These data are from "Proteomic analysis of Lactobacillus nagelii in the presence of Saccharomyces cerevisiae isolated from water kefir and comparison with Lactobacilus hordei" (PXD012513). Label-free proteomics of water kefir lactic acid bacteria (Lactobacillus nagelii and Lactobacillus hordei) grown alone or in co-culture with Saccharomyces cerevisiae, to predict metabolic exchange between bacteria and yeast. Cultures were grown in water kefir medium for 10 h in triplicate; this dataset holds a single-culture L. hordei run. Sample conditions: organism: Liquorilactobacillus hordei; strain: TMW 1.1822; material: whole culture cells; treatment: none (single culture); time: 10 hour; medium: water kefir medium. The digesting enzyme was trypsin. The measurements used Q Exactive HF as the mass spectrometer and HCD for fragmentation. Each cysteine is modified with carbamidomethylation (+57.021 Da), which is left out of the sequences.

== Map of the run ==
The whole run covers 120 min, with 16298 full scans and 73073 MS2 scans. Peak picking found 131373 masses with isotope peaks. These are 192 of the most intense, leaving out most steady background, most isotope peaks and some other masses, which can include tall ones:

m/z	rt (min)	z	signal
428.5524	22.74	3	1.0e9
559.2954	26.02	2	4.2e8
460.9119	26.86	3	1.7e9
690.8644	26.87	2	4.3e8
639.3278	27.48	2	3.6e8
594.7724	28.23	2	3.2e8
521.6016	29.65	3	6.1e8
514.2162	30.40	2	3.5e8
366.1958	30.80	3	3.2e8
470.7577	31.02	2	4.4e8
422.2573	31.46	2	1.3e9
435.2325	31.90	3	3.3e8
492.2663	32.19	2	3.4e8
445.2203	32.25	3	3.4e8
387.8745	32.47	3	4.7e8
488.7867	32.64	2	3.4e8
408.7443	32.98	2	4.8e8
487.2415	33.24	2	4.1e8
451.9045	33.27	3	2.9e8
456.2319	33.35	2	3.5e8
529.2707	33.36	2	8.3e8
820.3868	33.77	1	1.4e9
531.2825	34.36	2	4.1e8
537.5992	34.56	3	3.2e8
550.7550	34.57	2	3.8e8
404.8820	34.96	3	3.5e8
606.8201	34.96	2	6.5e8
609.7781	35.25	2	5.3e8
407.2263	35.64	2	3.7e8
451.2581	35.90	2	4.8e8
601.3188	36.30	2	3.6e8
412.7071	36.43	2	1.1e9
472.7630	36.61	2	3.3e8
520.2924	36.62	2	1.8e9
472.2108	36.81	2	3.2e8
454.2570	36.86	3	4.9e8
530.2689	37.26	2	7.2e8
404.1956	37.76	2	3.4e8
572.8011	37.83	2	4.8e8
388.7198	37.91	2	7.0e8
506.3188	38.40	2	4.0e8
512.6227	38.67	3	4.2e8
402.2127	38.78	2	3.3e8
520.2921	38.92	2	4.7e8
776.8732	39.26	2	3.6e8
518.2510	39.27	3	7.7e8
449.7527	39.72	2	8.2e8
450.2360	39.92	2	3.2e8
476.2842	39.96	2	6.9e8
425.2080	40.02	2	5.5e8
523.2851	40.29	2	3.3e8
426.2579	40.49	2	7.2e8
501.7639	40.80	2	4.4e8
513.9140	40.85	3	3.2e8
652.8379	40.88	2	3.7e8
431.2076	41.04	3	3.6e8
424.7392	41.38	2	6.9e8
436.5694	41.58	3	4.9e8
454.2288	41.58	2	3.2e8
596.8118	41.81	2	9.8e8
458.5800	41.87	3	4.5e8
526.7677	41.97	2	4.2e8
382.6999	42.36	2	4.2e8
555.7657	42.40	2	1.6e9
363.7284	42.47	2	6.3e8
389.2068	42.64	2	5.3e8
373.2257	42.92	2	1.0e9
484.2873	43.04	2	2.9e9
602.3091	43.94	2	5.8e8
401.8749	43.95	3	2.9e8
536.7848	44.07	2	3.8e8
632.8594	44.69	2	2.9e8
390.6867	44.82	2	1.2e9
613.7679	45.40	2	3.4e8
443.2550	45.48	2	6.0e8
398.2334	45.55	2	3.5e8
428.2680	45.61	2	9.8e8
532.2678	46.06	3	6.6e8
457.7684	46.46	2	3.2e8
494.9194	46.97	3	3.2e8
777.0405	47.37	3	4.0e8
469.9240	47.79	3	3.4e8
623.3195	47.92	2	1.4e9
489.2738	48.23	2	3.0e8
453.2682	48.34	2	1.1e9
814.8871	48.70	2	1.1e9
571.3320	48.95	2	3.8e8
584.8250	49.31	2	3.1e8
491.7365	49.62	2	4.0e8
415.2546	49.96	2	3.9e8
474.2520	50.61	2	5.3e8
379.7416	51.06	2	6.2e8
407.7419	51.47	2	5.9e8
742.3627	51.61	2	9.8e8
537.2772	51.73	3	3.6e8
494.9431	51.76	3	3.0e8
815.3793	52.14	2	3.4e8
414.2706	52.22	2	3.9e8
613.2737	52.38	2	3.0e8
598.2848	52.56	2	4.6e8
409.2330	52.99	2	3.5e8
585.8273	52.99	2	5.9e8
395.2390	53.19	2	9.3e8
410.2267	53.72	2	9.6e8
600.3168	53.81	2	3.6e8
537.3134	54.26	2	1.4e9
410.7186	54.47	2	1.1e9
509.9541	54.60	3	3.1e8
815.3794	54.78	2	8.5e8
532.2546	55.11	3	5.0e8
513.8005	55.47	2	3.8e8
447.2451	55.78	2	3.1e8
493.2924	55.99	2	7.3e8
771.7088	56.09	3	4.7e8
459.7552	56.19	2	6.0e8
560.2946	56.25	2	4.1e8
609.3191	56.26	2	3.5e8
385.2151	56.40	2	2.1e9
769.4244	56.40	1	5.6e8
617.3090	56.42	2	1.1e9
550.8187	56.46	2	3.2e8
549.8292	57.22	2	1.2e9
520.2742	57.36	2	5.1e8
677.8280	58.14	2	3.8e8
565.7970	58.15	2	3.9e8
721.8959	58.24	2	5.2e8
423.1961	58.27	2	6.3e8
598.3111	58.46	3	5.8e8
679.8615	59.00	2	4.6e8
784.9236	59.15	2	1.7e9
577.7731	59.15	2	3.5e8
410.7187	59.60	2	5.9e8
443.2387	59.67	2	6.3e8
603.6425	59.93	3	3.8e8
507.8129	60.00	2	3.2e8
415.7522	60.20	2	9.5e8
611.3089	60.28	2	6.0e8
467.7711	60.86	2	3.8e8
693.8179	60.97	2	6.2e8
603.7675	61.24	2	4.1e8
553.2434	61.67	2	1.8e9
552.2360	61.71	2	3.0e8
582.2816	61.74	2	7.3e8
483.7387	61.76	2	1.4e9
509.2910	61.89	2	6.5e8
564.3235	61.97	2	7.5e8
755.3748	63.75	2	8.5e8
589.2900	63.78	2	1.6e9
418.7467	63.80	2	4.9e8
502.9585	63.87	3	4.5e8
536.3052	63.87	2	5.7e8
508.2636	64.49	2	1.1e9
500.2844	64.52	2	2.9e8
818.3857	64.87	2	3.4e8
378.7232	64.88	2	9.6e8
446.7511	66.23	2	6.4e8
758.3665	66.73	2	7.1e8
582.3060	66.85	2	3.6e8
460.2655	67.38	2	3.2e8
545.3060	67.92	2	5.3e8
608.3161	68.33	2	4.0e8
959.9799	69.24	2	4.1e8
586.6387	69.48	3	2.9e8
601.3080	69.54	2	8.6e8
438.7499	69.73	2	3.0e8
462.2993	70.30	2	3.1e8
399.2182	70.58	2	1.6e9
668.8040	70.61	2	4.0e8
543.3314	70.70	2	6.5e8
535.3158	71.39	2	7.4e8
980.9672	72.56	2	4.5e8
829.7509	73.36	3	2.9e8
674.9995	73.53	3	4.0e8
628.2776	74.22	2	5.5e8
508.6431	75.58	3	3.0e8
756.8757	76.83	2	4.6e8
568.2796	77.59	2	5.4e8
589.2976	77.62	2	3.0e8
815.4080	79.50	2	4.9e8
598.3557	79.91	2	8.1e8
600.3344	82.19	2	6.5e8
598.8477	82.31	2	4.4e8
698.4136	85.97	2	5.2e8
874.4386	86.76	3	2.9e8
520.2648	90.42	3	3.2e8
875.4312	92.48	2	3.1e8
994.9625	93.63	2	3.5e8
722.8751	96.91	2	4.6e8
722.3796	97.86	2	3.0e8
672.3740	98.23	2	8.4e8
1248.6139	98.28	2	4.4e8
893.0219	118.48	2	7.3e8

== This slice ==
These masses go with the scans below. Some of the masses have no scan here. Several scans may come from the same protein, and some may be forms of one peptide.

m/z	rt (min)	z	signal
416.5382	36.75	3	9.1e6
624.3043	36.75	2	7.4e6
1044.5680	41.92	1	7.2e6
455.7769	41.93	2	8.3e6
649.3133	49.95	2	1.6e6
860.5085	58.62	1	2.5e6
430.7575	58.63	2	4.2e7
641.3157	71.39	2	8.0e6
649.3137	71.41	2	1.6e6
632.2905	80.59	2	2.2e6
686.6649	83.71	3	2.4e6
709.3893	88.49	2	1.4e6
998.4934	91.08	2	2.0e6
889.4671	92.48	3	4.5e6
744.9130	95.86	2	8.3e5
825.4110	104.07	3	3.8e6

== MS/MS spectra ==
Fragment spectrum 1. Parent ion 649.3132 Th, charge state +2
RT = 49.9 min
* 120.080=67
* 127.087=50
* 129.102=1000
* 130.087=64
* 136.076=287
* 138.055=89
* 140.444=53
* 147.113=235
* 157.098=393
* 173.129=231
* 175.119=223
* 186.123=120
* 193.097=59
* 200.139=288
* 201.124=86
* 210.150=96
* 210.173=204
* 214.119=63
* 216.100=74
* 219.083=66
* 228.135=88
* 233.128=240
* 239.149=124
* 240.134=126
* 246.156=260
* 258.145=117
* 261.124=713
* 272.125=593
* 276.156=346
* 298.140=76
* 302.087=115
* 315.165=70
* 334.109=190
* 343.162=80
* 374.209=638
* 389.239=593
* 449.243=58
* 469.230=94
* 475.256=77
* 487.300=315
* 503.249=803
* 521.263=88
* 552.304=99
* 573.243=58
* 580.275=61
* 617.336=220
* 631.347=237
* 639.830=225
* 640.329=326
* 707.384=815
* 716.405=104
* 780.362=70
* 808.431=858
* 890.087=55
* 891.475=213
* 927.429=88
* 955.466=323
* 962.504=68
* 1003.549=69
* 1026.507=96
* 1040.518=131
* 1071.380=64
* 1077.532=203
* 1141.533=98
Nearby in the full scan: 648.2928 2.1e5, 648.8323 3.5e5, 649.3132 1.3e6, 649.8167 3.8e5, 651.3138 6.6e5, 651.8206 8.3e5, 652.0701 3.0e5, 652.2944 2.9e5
Peak assignments:
175.119 → y1
246.156 → y2
487.300 → y4
707.384 → y6
808.431 → y7
955.466 → y8
1026.507 → y9
1141.533 → y10
157.098 → b2
272.125 → b3
343.162 → b4
891.475 → y8-CH4SO
469.230 → y8-H2O++
962.504 → y9-CH4SO
1077.532 → y10-CH4SO
129.102 → a2
315.165 → a4
334.109 → DAM[Oxidation] internal
136.076 → Imm-Y
Best match: GVDAM[Oxidation]TGYLQAR - 0.99
From: N-acetyldiaminopimelate deacetylase (BSQ49_08345, A0A3Q8CYX0, Liquorilactobacillus hordei)

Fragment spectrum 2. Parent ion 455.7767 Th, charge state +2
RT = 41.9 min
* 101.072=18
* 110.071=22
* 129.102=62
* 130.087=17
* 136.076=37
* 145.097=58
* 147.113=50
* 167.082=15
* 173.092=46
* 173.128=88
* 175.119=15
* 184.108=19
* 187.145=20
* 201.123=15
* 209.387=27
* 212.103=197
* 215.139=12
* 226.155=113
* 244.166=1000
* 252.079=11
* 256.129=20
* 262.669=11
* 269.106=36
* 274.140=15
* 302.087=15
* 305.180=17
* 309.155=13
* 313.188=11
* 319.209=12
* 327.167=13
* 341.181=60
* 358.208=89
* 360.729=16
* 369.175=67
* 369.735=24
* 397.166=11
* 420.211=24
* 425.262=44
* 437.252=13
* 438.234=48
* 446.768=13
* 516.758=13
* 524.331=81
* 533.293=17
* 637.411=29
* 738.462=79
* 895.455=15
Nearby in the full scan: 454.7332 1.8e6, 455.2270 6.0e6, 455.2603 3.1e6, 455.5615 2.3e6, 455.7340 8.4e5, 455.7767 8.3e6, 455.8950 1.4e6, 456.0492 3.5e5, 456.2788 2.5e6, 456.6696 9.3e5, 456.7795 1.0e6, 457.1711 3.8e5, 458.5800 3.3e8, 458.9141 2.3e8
Peak assignments:
175.119 → y1
425.262 → y3
524.331 → y4
262.669 → y4++
637.411 → y5
319.209 → y5++
738.462 → y6
369.735 → y6++
173.092 → b2
274.140 → b3
360.729 → y6-H2O++
256.129 → b3-H2O
145.097 → a2
446.768 → p-H2O++
110.071 → Imm-H
Best match: TATIVHLR - 0.99
From: N-acetyldiaminopimelate deacetylase (BSQ49_08345, A0A3Q8CYX0, Liquorilactobacillus hordei)

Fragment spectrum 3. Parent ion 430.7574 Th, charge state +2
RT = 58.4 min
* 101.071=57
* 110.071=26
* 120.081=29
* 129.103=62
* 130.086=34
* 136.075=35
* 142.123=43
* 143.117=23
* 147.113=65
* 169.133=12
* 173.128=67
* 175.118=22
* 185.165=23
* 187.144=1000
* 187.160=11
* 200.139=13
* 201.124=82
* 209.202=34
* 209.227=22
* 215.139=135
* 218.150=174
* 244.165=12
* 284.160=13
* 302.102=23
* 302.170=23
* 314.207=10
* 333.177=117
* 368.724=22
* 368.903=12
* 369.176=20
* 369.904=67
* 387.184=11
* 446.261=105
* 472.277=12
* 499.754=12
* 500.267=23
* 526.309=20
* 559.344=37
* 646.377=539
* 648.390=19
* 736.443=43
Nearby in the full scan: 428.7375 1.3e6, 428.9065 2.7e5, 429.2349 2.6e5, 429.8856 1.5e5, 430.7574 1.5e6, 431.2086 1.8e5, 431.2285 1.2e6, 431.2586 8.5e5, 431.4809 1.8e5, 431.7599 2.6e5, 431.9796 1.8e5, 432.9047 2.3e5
Peak assignments:
147.113 → y1
218.150 → y2
333.177 → y3
446.261 → y4
559.344 → y5
646.377 → y6
215.139 → b2
302.170 → b3
129.103 → y1-H2O
130.086 → y1-NH3
200.139 → y2-H2O
201.124 → y2-NH3
284.160 → b3-H2O
187.144 → a2
314.207 → ISI internal
Best match: TISIIDAK - 0.99
From: Asparagine--tRNA ligase (asnS, A0A3Q8CXE5, Liquorilactobacillus hordei)

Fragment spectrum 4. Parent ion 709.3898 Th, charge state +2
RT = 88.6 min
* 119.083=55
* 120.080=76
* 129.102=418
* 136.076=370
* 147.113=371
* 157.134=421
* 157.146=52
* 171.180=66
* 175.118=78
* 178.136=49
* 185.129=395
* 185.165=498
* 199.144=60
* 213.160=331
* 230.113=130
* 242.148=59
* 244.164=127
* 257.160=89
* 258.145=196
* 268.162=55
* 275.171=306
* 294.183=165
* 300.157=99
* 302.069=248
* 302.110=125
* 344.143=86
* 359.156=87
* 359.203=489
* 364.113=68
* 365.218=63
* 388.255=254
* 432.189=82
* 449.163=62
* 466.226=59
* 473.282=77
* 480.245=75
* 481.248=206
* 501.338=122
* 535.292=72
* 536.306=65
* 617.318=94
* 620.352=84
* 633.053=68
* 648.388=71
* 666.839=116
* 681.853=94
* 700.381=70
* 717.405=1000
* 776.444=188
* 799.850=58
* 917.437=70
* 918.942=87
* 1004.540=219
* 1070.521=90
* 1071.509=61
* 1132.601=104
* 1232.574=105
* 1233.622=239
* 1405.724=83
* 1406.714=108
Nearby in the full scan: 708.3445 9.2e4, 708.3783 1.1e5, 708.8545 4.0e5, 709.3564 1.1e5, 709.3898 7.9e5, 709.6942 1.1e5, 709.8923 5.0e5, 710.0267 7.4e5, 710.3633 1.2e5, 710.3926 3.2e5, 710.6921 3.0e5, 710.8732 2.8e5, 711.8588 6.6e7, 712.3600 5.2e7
Peak assignments:
147.113 → y1
275.171 → y2
388.255 → y3
501.338 → y4
1004.540 → y8
1132.601 → y9
185.129 → b2
917.437 → b8
129.102 → y1-H2O
257.160 → y2-H2O
258.145 → y2-NH3
268.162 → b3-H2O
157.134 → a2
700.381 → p-H2O++
359.156 → TQE internal
Best match: ALTQEM[Oxidation]NLLIQK - 0.99
From: N-acetyldiaminopimelate deacetylase (BSQ49_08345, A0A3Q8CYX0, Liquorilactobacillus hordei)

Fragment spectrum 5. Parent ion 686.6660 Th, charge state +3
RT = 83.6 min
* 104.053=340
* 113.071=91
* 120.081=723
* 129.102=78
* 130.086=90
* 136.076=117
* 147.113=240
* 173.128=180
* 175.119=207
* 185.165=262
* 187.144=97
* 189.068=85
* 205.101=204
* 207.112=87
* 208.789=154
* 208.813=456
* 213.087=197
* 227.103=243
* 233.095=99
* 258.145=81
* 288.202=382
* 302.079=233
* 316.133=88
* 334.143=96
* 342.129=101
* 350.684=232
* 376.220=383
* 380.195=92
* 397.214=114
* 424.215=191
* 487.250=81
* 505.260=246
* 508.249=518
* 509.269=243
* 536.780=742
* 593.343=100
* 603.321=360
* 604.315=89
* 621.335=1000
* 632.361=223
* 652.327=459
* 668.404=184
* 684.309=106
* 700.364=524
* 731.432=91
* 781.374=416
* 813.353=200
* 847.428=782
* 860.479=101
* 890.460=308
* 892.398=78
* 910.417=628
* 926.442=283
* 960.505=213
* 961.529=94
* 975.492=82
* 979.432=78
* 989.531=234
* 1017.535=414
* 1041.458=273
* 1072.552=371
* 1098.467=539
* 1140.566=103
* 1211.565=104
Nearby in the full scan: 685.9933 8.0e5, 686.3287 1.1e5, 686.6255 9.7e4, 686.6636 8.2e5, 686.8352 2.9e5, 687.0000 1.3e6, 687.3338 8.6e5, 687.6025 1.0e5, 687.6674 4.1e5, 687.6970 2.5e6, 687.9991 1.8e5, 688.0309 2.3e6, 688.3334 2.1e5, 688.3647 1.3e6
Peak assignments:
147.113 → y1
376.220 → y3
505.260 → y4
652.327 → y5
781.374 → y6
910.417 → y7
1041.458 → y8
1098.467 → y9
1211.565 → y10
380.195 → b3
508.249 → b4
621.335 → b5
847.428 → b7
424.215 → b7++
960.505 → b8
1017.535 → b9
509.269 → b9++
892.398 → b15++
129.102 → y1-H2O
130.086 → y1-NH3
258.145 → y2-NH3
487.250 → y4-H2O
603.321 → b5-H2O
604.315 → b5-NH3
700.364 → b6-H2O
593.343 → a5
189.068 → GM internal
227.103 → PE internal
104.053 → Imm-M
120.081 → Imm-F
Best match: ELHQIPEIGMEEFETQK - 0.99
From: N-acetyldiaminopimelate deacetylase (BSQ49_08345, A0A3Q8CYX0, Liquorilactobacillus hordei)

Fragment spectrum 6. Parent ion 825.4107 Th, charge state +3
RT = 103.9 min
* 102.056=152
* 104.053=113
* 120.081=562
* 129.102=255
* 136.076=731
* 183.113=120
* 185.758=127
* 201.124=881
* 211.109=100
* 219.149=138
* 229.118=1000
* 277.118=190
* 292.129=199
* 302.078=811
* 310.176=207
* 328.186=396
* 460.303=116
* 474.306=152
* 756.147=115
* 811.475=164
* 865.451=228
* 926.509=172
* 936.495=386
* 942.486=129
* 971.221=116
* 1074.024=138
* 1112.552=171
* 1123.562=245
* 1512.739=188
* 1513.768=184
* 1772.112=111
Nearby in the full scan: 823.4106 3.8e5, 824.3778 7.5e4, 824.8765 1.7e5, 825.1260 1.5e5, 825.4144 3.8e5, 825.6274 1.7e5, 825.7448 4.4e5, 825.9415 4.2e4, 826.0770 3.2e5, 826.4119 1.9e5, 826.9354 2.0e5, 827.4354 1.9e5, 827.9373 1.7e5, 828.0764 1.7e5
Peak assignments:
811.475 → y7
926.509 → y8
1112.552 → y10
1512.739 → y14
1074.024 → y19++
1123.562 → y20++
229.118 → b2
328.186 → b3
129.102 → y1-H2O
211.109 → b2-H2O
310.176 → b3-H2O
102.056 → a1
201.124 → a2
277.118 → FE internal
104.053 → Imm-M
120.081 → Imm-F
Best match: EVVFEETKPAMTGEDFGFLLSK - 0.90
From: N-acetyldiaminopimelate deacetylase (BSQ49_08345, A0A3Q8CYX0, Liquorilactobacillus hordei)

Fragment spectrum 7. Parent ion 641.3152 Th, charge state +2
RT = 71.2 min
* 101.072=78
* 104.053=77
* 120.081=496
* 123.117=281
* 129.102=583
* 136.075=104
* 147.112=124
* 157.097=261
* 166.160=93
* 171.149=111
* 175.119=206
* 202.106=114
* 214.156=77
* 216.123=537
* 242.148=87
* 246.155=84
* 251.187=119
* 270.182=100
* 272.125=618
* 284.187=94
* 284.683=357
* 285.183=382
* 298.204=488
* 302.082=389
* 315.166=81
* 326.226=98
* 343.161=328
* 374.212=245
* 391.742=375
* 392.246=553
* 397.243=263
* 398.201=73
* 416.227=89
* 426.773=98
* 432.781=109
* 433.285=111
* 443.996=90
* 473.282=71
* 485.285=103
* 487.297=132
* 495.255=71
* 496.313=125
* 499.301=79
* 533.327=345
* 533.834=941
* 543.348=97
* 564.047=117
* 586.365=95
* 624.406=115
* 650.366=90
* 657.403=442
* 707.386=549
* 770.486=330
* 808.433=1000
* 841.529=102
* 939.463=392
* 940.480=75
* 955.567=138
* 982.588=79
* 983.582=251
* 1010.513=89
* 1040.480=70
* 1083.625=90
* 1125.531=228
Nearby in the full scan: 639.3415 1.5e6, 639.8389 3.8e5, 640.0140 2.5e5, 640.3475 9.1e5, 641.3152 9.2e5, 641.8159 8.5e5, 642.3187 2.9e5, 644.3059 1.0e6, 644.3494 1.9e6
Compared with scan 1, this peptide measures about 16.00 Da lighter. The peaks in common include scan 1's b2, b3, b4, y1, y2, y4, y6 and y7. Shifted by that mass: scan 1's y8 to 939.463, y9 to 1010.513, y10 to 1125.531.
Peak assignments:
175.119 → y1
246.155 → y2
374.212 → y3
487.297 → y4
650.366 → y5
707.386 → y6
808.433 → y7
939.463 → y8
1010.513 → y9
1125.531 → y10
157.097 → b2
272.125 → b3
343.161 → b4
129.102 → a2
315.166 → a4
101.072 → Imm-Q
104.053 → Imm-M
136.075 → Imm-Y
Best match: GVDAMTGYLQAR - 0.99
From: N-acetyldiaminopimelate deacetylase (BSQ49_08345, A0A3Q8CYX0, Liquorilactobacillus hordei)

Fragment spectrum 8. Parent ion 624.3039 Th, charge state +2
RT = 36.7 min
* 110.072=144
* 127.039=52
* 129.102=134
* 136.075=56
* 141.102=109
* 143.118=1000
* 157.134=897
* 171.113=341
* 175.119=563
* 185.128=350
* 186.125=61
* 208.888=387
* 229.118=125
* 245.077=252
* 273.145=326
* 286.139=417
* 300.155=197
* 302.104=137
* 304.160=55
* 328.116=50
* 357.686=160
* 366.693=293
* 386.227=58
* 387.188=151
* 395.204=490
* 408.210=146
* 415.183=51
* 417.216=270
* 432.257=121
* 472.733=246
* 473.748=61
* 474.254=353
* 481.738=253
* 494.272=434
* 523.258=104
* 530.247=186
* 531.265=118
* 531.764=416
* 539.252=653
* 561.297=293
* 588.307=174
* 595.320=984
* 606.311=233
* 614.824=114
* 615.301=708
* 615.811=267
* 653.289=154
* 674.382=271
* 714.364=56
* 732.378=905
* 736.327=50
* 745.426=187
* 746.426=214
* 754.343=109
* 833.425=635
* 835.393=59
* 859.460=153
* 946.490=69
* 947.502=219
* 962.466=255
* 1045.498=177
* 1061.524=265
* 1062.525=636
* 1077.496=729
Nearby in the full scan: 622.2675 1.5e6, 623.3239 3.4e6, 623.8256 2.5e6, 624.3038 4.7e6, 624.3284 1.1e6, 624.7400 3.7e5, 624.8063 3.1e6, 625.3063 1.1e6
Peak assignments:
175.119 → y1
395.204 → y3
494.272 → y4
595.320 → y5
732.378 → y6
366.693 → y6++
833.425 → y7
417.216 → y7++
962.466 → y8
481.738 → y8++
1077.496 → y9
539.252 → y9++
171.113 → b2
286.139 → b3
415.183 → b4
653.289 → b6
754.343 → b7
714.364 → y6-H2O
357.686 → y6-H2O++
408.210 → y7-H2O++
472.733 → y8-H2O++
530.247 → y9-H2O++
736.327 → b7-H2O
835.393 → b8-H2O
143.118 → a2
615.301 → p-H2O++
229.118 → ID internal
245.077 → DE internal
110.072 → Imm-H
136.075 → Imm-Y
Best match: GIDETHTVGYR - 0.99
From: N-acetyldiaminopimelate deacetylase (BSQ49_08345, A0A3Q8CYX0, Liquorilactobacillus hordei)
Another precursor seems to contribute: ALDSNAIEKER (2+, m/z 623.32): b2 185.128, b3 300.155, y2 304.160, b4 387.188, y3 432.257, y4 561.297, y5 674.382, y6 745.426, y7 859.460, y8 946.490, y9 1061.524

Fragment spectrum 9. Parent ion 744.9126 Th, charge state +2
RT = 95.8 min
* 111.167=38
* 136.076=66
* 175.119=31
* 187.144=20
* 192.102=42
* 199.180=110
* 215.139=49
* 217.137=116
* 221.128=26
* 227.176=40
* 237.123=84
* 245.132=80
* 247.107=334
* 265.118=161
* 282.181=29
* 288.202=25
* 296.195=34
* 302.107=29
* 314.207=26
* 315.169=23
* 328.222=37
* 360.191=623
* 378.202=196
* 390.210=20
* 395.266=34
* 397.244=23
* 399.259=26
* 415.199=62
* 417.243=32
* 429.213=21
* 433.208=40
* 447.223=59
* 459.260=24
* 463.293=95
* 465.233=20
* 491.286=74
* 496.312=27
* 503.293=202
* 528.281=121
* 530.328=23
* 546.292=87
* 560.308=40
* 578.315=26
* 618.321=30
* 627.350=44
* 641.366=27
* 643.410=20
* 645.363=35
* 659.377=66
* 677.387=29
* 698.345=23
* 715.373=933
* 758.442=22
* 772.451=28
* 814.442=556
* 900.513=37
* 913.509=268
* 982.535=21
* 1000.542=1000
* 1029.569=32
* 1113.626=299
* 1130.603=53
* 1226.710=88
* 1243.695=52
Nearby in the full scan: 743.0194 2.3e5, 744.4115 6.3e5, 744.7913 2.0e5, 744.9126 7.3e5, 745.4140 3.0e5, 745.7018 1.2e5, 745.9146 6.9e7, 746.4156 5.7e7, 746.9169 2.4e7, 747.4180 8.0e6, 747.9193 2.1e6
Peak assignments:
175.119 → y1
288.202 → y2
417.243 → y3
530.328 → y4
643.410 → y5
772.451 → y6
900.513 → y7
1029.569 → y8
1130.603 → y9
1243.695 → y10
245.132 → b2
459.260 → b4
698.345 → b6-H2O
217.137 → a2
Best match: MILTEQELIEIR at M+1 - 0.90
From: N-acetyldiaminopimelate deacetylase (BSQ49_08345, A0A3Q8CYX0, Liquorilactobacillus hordei)

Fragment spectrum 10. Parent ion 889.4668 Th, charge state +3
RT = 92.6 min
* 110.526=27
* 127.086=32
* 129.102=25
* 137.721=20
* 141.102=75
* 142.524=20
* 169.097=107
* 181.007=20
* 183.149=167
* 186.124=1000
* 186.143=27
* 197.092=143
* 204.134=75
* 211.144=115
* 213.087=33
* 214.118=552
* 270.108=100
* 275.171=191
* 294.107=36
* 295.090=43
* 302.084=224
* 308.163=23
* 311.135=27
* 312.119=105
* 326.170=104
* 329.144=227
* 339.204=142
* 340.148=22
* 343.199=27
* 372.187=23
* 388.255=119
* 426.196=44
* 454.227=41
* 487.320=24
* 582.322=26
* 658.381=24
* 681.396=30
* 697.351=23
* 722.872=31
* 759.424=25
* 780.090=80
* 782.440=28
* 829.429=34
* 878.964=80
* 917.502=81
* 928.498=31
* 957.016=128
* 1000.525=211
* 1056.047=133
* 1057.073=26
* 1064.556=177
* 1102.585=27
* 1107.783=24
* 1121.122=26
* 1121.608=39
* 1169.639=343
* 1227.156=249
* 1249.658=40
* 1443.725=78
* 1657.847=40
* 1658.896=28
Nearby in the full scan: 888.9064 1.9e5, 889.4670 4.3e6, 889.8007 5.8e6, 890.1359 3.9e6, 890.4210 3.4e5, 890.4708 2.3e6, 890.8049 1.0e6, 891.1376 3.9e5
Peak assignments:
204.134 → y2
275.171 → y3
388.255 → y4
487.320 → y5
658.381 → y7
759.424 → y8
917.502 → y10
1102.585 → y12
1249.658 → y13
1443.725 → y15
1657.847 → y17
829.429 → y17++
878.964 → y18++
928.498 → y19++
957.016 → y20++
1000.525 → y21++
1064.556 → y22++
1121.122 → y23++
1169.639 → y24++
780.090 → y24+++
1227.156 → y25++
214.118 → b2
329.144 → b3
426.196 → b4
129.102 → y1-H2O
1056.047 → y22-NH3++
197.092 → b2-NH3
311.135 → b3-H2O
312.119 → b3-NH3
186.124 → a2
183.149 → PI-CO internal
211.144 → PI internal
213.087 → DP internal
326.170 → DPI internal
339.204 → PIQ internal
343.199 → SGVV internal
372.187 → QSGV internal
454.227 → DPIQ internal
582.322 → PIQSGV internal
Best match: NVDPIQSGVVTLGHFNAGTTGNVIAGK - 0.99
From: N-acetyldiaminopimelate deacetylase (BSQ49_08345, A0A3Q8CYX0, Liquorilactobacillus hordei)

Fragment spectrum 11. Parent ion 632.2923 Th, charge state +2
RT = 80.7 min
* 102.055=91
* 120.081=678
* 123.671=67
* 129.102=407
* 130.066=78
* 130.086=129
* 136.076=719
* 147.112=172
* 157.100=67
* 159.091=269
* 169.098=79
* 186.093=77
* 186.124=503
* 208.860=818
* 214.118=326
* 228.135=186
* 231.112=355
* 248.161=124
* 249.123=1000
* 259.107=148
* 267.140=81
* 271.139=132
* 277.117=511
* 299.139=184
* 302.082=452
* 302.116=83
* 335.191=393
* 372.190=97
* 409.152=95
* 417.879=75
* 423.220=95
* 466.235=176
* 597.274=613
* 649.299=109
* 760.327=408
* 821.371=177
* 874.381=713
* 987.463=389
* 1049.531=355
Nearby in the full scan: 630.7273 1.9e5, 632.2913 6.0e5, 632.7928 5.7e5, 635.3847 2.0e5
Peak assignments:
147.112 → y1
248.161 → y2
335.191 → y3
466.235 → y4
597.274 → y5
299.139 → y5++
760.327 → y6
874.381 → y7
987.463 → y8
277.117 → b2
129.102 → y1-H2O
130.086 → y1-NH3
259.107 → b2-H2O
372.190 → b3-H2O
649.299 → b5-H2O
102.055 → a1
249.123 → a2
228.135 → IN internal
409.152 → NYM internal
120.081 → Imm-F
136.076 → Imm-Y
Best match: EFINYMMSTK - 0.99
From: N-acetyldiaminopimelate deacetylase (BSQ49_08345, A0A3Q8CYX0, Liquorilactobacillus hordei)

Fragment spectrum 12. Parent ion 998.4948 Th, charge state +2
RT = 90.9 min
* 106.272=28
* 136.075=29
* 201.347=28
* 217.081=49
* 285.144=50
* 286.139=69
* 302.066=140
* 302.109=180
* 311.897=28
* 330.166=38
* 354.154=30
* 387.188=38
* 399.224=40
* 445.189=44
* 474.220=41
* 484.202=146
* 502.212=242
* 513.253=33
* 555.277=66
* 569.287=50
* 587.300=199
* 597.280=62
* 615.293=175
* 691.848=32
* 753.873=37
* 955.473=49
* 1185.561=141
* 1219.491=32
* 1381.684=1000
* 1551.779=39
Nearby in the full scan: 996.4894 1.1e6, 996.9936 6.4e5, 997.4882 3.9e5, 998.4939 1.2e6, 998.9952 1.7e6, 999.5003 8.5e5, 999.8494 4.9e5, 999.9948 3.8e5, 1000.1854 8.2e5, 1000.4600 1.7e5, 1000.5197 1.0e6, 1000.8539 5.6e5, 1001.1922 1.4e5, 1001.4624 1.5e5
Peak assignments:
555.277 → y5
955.473 → y9
1185.561 → y11
1381.684 → y13
1551.779 → y15
217.081 → b2
330.166 → b3
445.189 → b4
502.212 → b5
615.293 → b6
484.202 → b5-H2O
597.280 → b6-H2O
474.220 → a5
587.300 → a6
286.139 → IDG internal
399.224 → IDGL internal
Best match: TDIDGLPVTEETGLSFSSK - 0.90
From: N-acetyldiaminopimelate deacetylase (BSQ49_08345, A0A3Q8CYX0, Liquorilactobacillus hordei)

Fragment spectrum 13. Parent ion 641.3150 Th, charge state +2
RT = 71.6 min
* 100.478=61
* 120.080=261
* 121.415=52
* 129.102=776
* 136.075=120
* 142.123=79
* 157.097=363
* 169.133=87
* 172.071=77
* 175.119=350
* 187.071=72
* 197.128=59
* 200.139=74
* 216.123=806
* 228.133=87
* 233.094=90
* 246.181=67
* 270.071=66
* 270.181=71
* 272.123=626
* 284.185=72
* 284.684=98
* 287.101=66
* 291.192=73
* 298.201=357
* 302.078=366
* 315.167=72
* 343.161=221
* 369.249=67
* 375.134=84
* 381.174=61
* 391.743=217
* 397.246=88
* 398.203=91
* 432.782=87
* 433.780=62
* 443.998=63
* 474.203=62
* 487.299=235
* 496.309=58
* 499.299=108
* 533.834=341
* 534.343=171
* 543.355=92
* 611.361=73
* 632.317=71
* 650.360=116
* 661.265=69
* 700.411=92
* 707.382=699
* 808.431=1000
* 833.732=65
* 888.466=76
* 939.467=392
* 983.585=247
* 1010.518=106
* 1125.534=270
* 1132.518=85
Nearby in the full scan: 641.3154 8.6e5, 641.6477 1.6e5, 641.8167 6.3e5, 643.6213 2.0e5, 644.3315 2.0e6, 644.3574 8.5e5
The same precursor as scan 7 and at about the same time. Recurring here: scan 7's y1, y4, y5, y6, y7, y8, y9 and y10.
Peak assignments:
175.119 → y1
487.299 → y4
650.360 → y5
707.382 → y6
808.431 → y7
939.467 → y8
1010.518 → y9
1125.534 → y10
157.097 → b2
272.123 → b3
343.161 → b4
474.203 → b5
129.102 → a2
315.167 → a4
632.317 → p-H2O++
187.071 → DA internal
233.094 → MT internal
136.075 → Imm-Y
Best match: GVDAMTGYLQAR - 0.99
From: N-acetyldiaminopimelate deacetylase (BSQ49_08345, A0A3Q8CYX0, Liquorilactobacillus hordei)

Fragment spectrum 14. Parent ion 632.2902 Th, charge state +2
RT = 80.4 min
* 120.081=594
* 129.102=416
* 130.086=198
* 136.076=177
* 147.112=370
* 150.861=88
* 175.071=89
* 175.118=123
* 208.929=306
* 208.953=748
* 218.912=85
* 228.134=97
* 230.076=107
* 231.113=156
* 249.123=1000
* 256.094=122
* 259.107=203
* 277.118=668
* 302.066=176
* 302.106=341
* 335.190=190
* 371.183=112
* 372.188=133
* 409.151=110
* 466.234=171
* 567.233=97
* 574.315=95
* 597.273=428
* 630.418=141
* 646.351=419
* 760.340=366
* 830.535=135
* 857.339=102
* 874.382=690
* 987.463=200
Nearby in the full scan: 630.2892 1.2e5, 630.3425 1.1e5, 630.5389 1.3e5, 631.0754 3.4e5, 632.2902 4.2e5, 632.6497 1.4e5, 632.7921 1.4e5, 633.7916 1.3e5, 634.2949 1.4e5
Same precursor as scan 11 and at about the same time. The peaks in common include scan 11's b2, y1, y3, y4, y5, y6, y7 and y8.
Peak assignments:
147.112 → y1
335.190 → y3
466.234 → y4
597.273 → y5
760.340 → y6
874.382 → y7
987.463 → y8
277.118 → b2
129.102 → y1-H2O
130.086 → y1-NH3
857.339 → y7-NH3
259.107 → b2-H2O
372.188 → b3-H2O
249.123 → a2
228.134 → IN internal
409.151 → NYM internal
120.081 → Imm-F
136.076 → Imm-Y
Best match: EFINYMMSTK - 0.99
From: N-acetyldiaminopimelate deacetylase (BSQ49_08345, A0A3Q8CYX0, Liquorilactobacillus hordei)

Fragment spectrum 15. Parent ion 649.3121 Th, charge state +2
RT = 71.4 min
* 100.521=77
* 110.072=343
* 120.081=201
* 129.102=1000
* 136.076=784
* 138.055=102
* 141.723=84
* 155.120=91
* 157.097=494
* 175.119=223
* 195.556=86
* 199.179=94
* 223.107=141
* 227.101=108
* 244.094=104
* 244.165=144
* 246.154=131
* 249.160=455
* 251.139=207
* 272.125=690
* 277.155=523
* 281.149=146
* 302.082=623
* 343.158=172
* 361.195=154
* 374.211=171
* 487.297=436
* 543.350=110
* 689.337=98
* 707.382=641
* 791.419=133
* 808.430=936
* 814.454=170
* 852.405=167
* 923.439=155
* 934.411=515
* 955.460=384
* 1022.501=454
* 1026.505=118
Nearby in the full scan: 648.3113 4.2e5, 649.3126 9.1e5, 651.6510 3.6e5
Same precursor as scan 1, but 21 min later. The peaks in common include scan 1's b4, y1, y2, y4, y6, y7, y8 and y9.
Peak assignments:
175.119 → y1
246.154 → y2
374.211 → y3
487.297 → y4
707.382 → y6
808.430 → y7
955.460 → y8
1026.505 → y9
157.097 → b2
272.125 → b3
343.158 → b4
791.419 → y7-NH3
129.102 → a2
249.160 → YL-CO internal
277.155 → YL internal
136.076 → Imm-Y
Best match: GVDAM[Oxidation]TGYLQAR - 0.99
From: N-acetyldiaminopimelate deacetylase (BSQ49_08345, A0A3Q8CYX0, Liquorilactobacillus hordei)

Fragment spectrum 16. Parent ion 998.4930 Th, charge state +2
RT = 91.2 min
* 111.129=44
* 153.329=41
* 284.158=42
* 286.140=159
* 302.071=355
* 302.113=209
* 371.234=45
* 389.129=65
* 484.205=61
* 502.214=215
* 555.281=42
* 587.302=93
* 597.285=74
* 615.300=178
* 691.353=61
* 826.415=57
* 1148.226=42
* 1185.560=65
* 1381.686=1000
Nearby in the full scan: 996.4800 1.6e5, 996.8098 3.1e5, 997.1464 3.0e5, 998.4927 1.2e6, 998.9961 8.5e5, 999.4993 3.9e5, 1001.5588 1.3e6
Same precursor as scan 12 and at about the same time. Recurring here: that scan's b5, b6, y5, y11 and y13.
Peak assignments:
555.281 → y5
826.415 → y8
1185.560 → y11
1381.686 → y13
691.353 → y13++
502.214 → b5
615.300 → b6
484.205 → b5-H2O
597.285 → b6-H2O
587.302 → a6
286.140 → IDG internal
Best match: TDIDGLPVTEETGLSFSSK - 0.90
From: N-acetyldiaminopimelate deacetylase (BSQ49_08345, A0A3Q8CYX0, Liquorilactobacillus hordei)

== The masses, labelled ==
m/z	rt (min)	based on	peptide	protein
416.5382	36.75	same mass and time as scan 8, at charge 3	GIDETHTVGYR	N-acetyldiaminopimelate deacetylase (A0A3Q8CYX0)
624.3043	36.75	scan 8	GIDETHTVGYR	N-acetyldiaminopimelate deacetylase (A0A3Q8CYX0)
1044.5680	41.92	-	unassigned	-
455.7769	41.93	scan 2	TATIVHLR	N-acetyldiaminopimelate deacetylase (A0A3Q8CYX0)
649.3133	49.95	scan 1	GVDAM[Oxidation]TGYLQAR	N-acetyldiaminopimelate deacetylase (A0A3Q8CYX0)
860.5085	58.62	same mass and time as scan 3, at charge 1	TISIIDAK	asnS
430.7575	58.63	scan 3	TISIIDAK	asnS
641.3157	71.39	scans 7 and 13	GVDAMTGYLQAR	N-acetyldiaminopimelate deacetylase (A0A3Q8CYX0)
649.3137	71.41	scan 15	GVDAM[Oxidation]TGYLQAR	N-acetyldiaminopimelate deacetylase (A0A3Q8CYX0)
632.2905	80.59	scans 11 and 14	EFINYMMSTK	N-acetyldiaminopimelate deacetylase (A0A3Q8CYX0)
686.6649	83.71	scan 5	ELHQIPEIGMEEFETQK	N-acetyldiaminopimelate deacetylase (A0A3Q8CYX0)
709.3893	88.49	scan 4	ALTQEM[Oxidation]NLLIQK	N-acetyldiaminopimelate deacetylase (A0A3Q8CYX0)
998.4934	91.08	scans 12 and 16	TDIDGLPVTEETGLSFSSK	N-acetyldiaminopimelate deacetylase (A0A3Q8CYX0)
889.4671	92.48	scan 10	NVDPIQSGVVTLGHFNAGTTGNVIAGK	N-acetyldiaminopimelate deacetylase (A0A3Q8CYX0)
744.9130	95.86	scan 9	MILTEQELIEIR at M+1	N-acetyldiaminopimelate deacetylase (A0A3Q8CYX0)
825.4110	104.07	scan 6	EVVFEETKPAMTGEDFGFLLSK	N-acetyldiaminopimelate deacetylase (A0A3Q8CYX0)

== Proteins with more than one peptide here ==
- Scans 1, 2, 4, 5, 6, 7, 8, 9, 10, 11, 12, 13, 14, 15 and 16: 10 peptides of N-acetyldiaminopimelate deacetylase (BSQ49_08345, A0A3Q8CYX0, Liquorilactobacillus hordei). These scans cover residues 1-12, 14-30, 51-88, 218-244, 253-264, 302-333 and 364-375 of its 382 residues.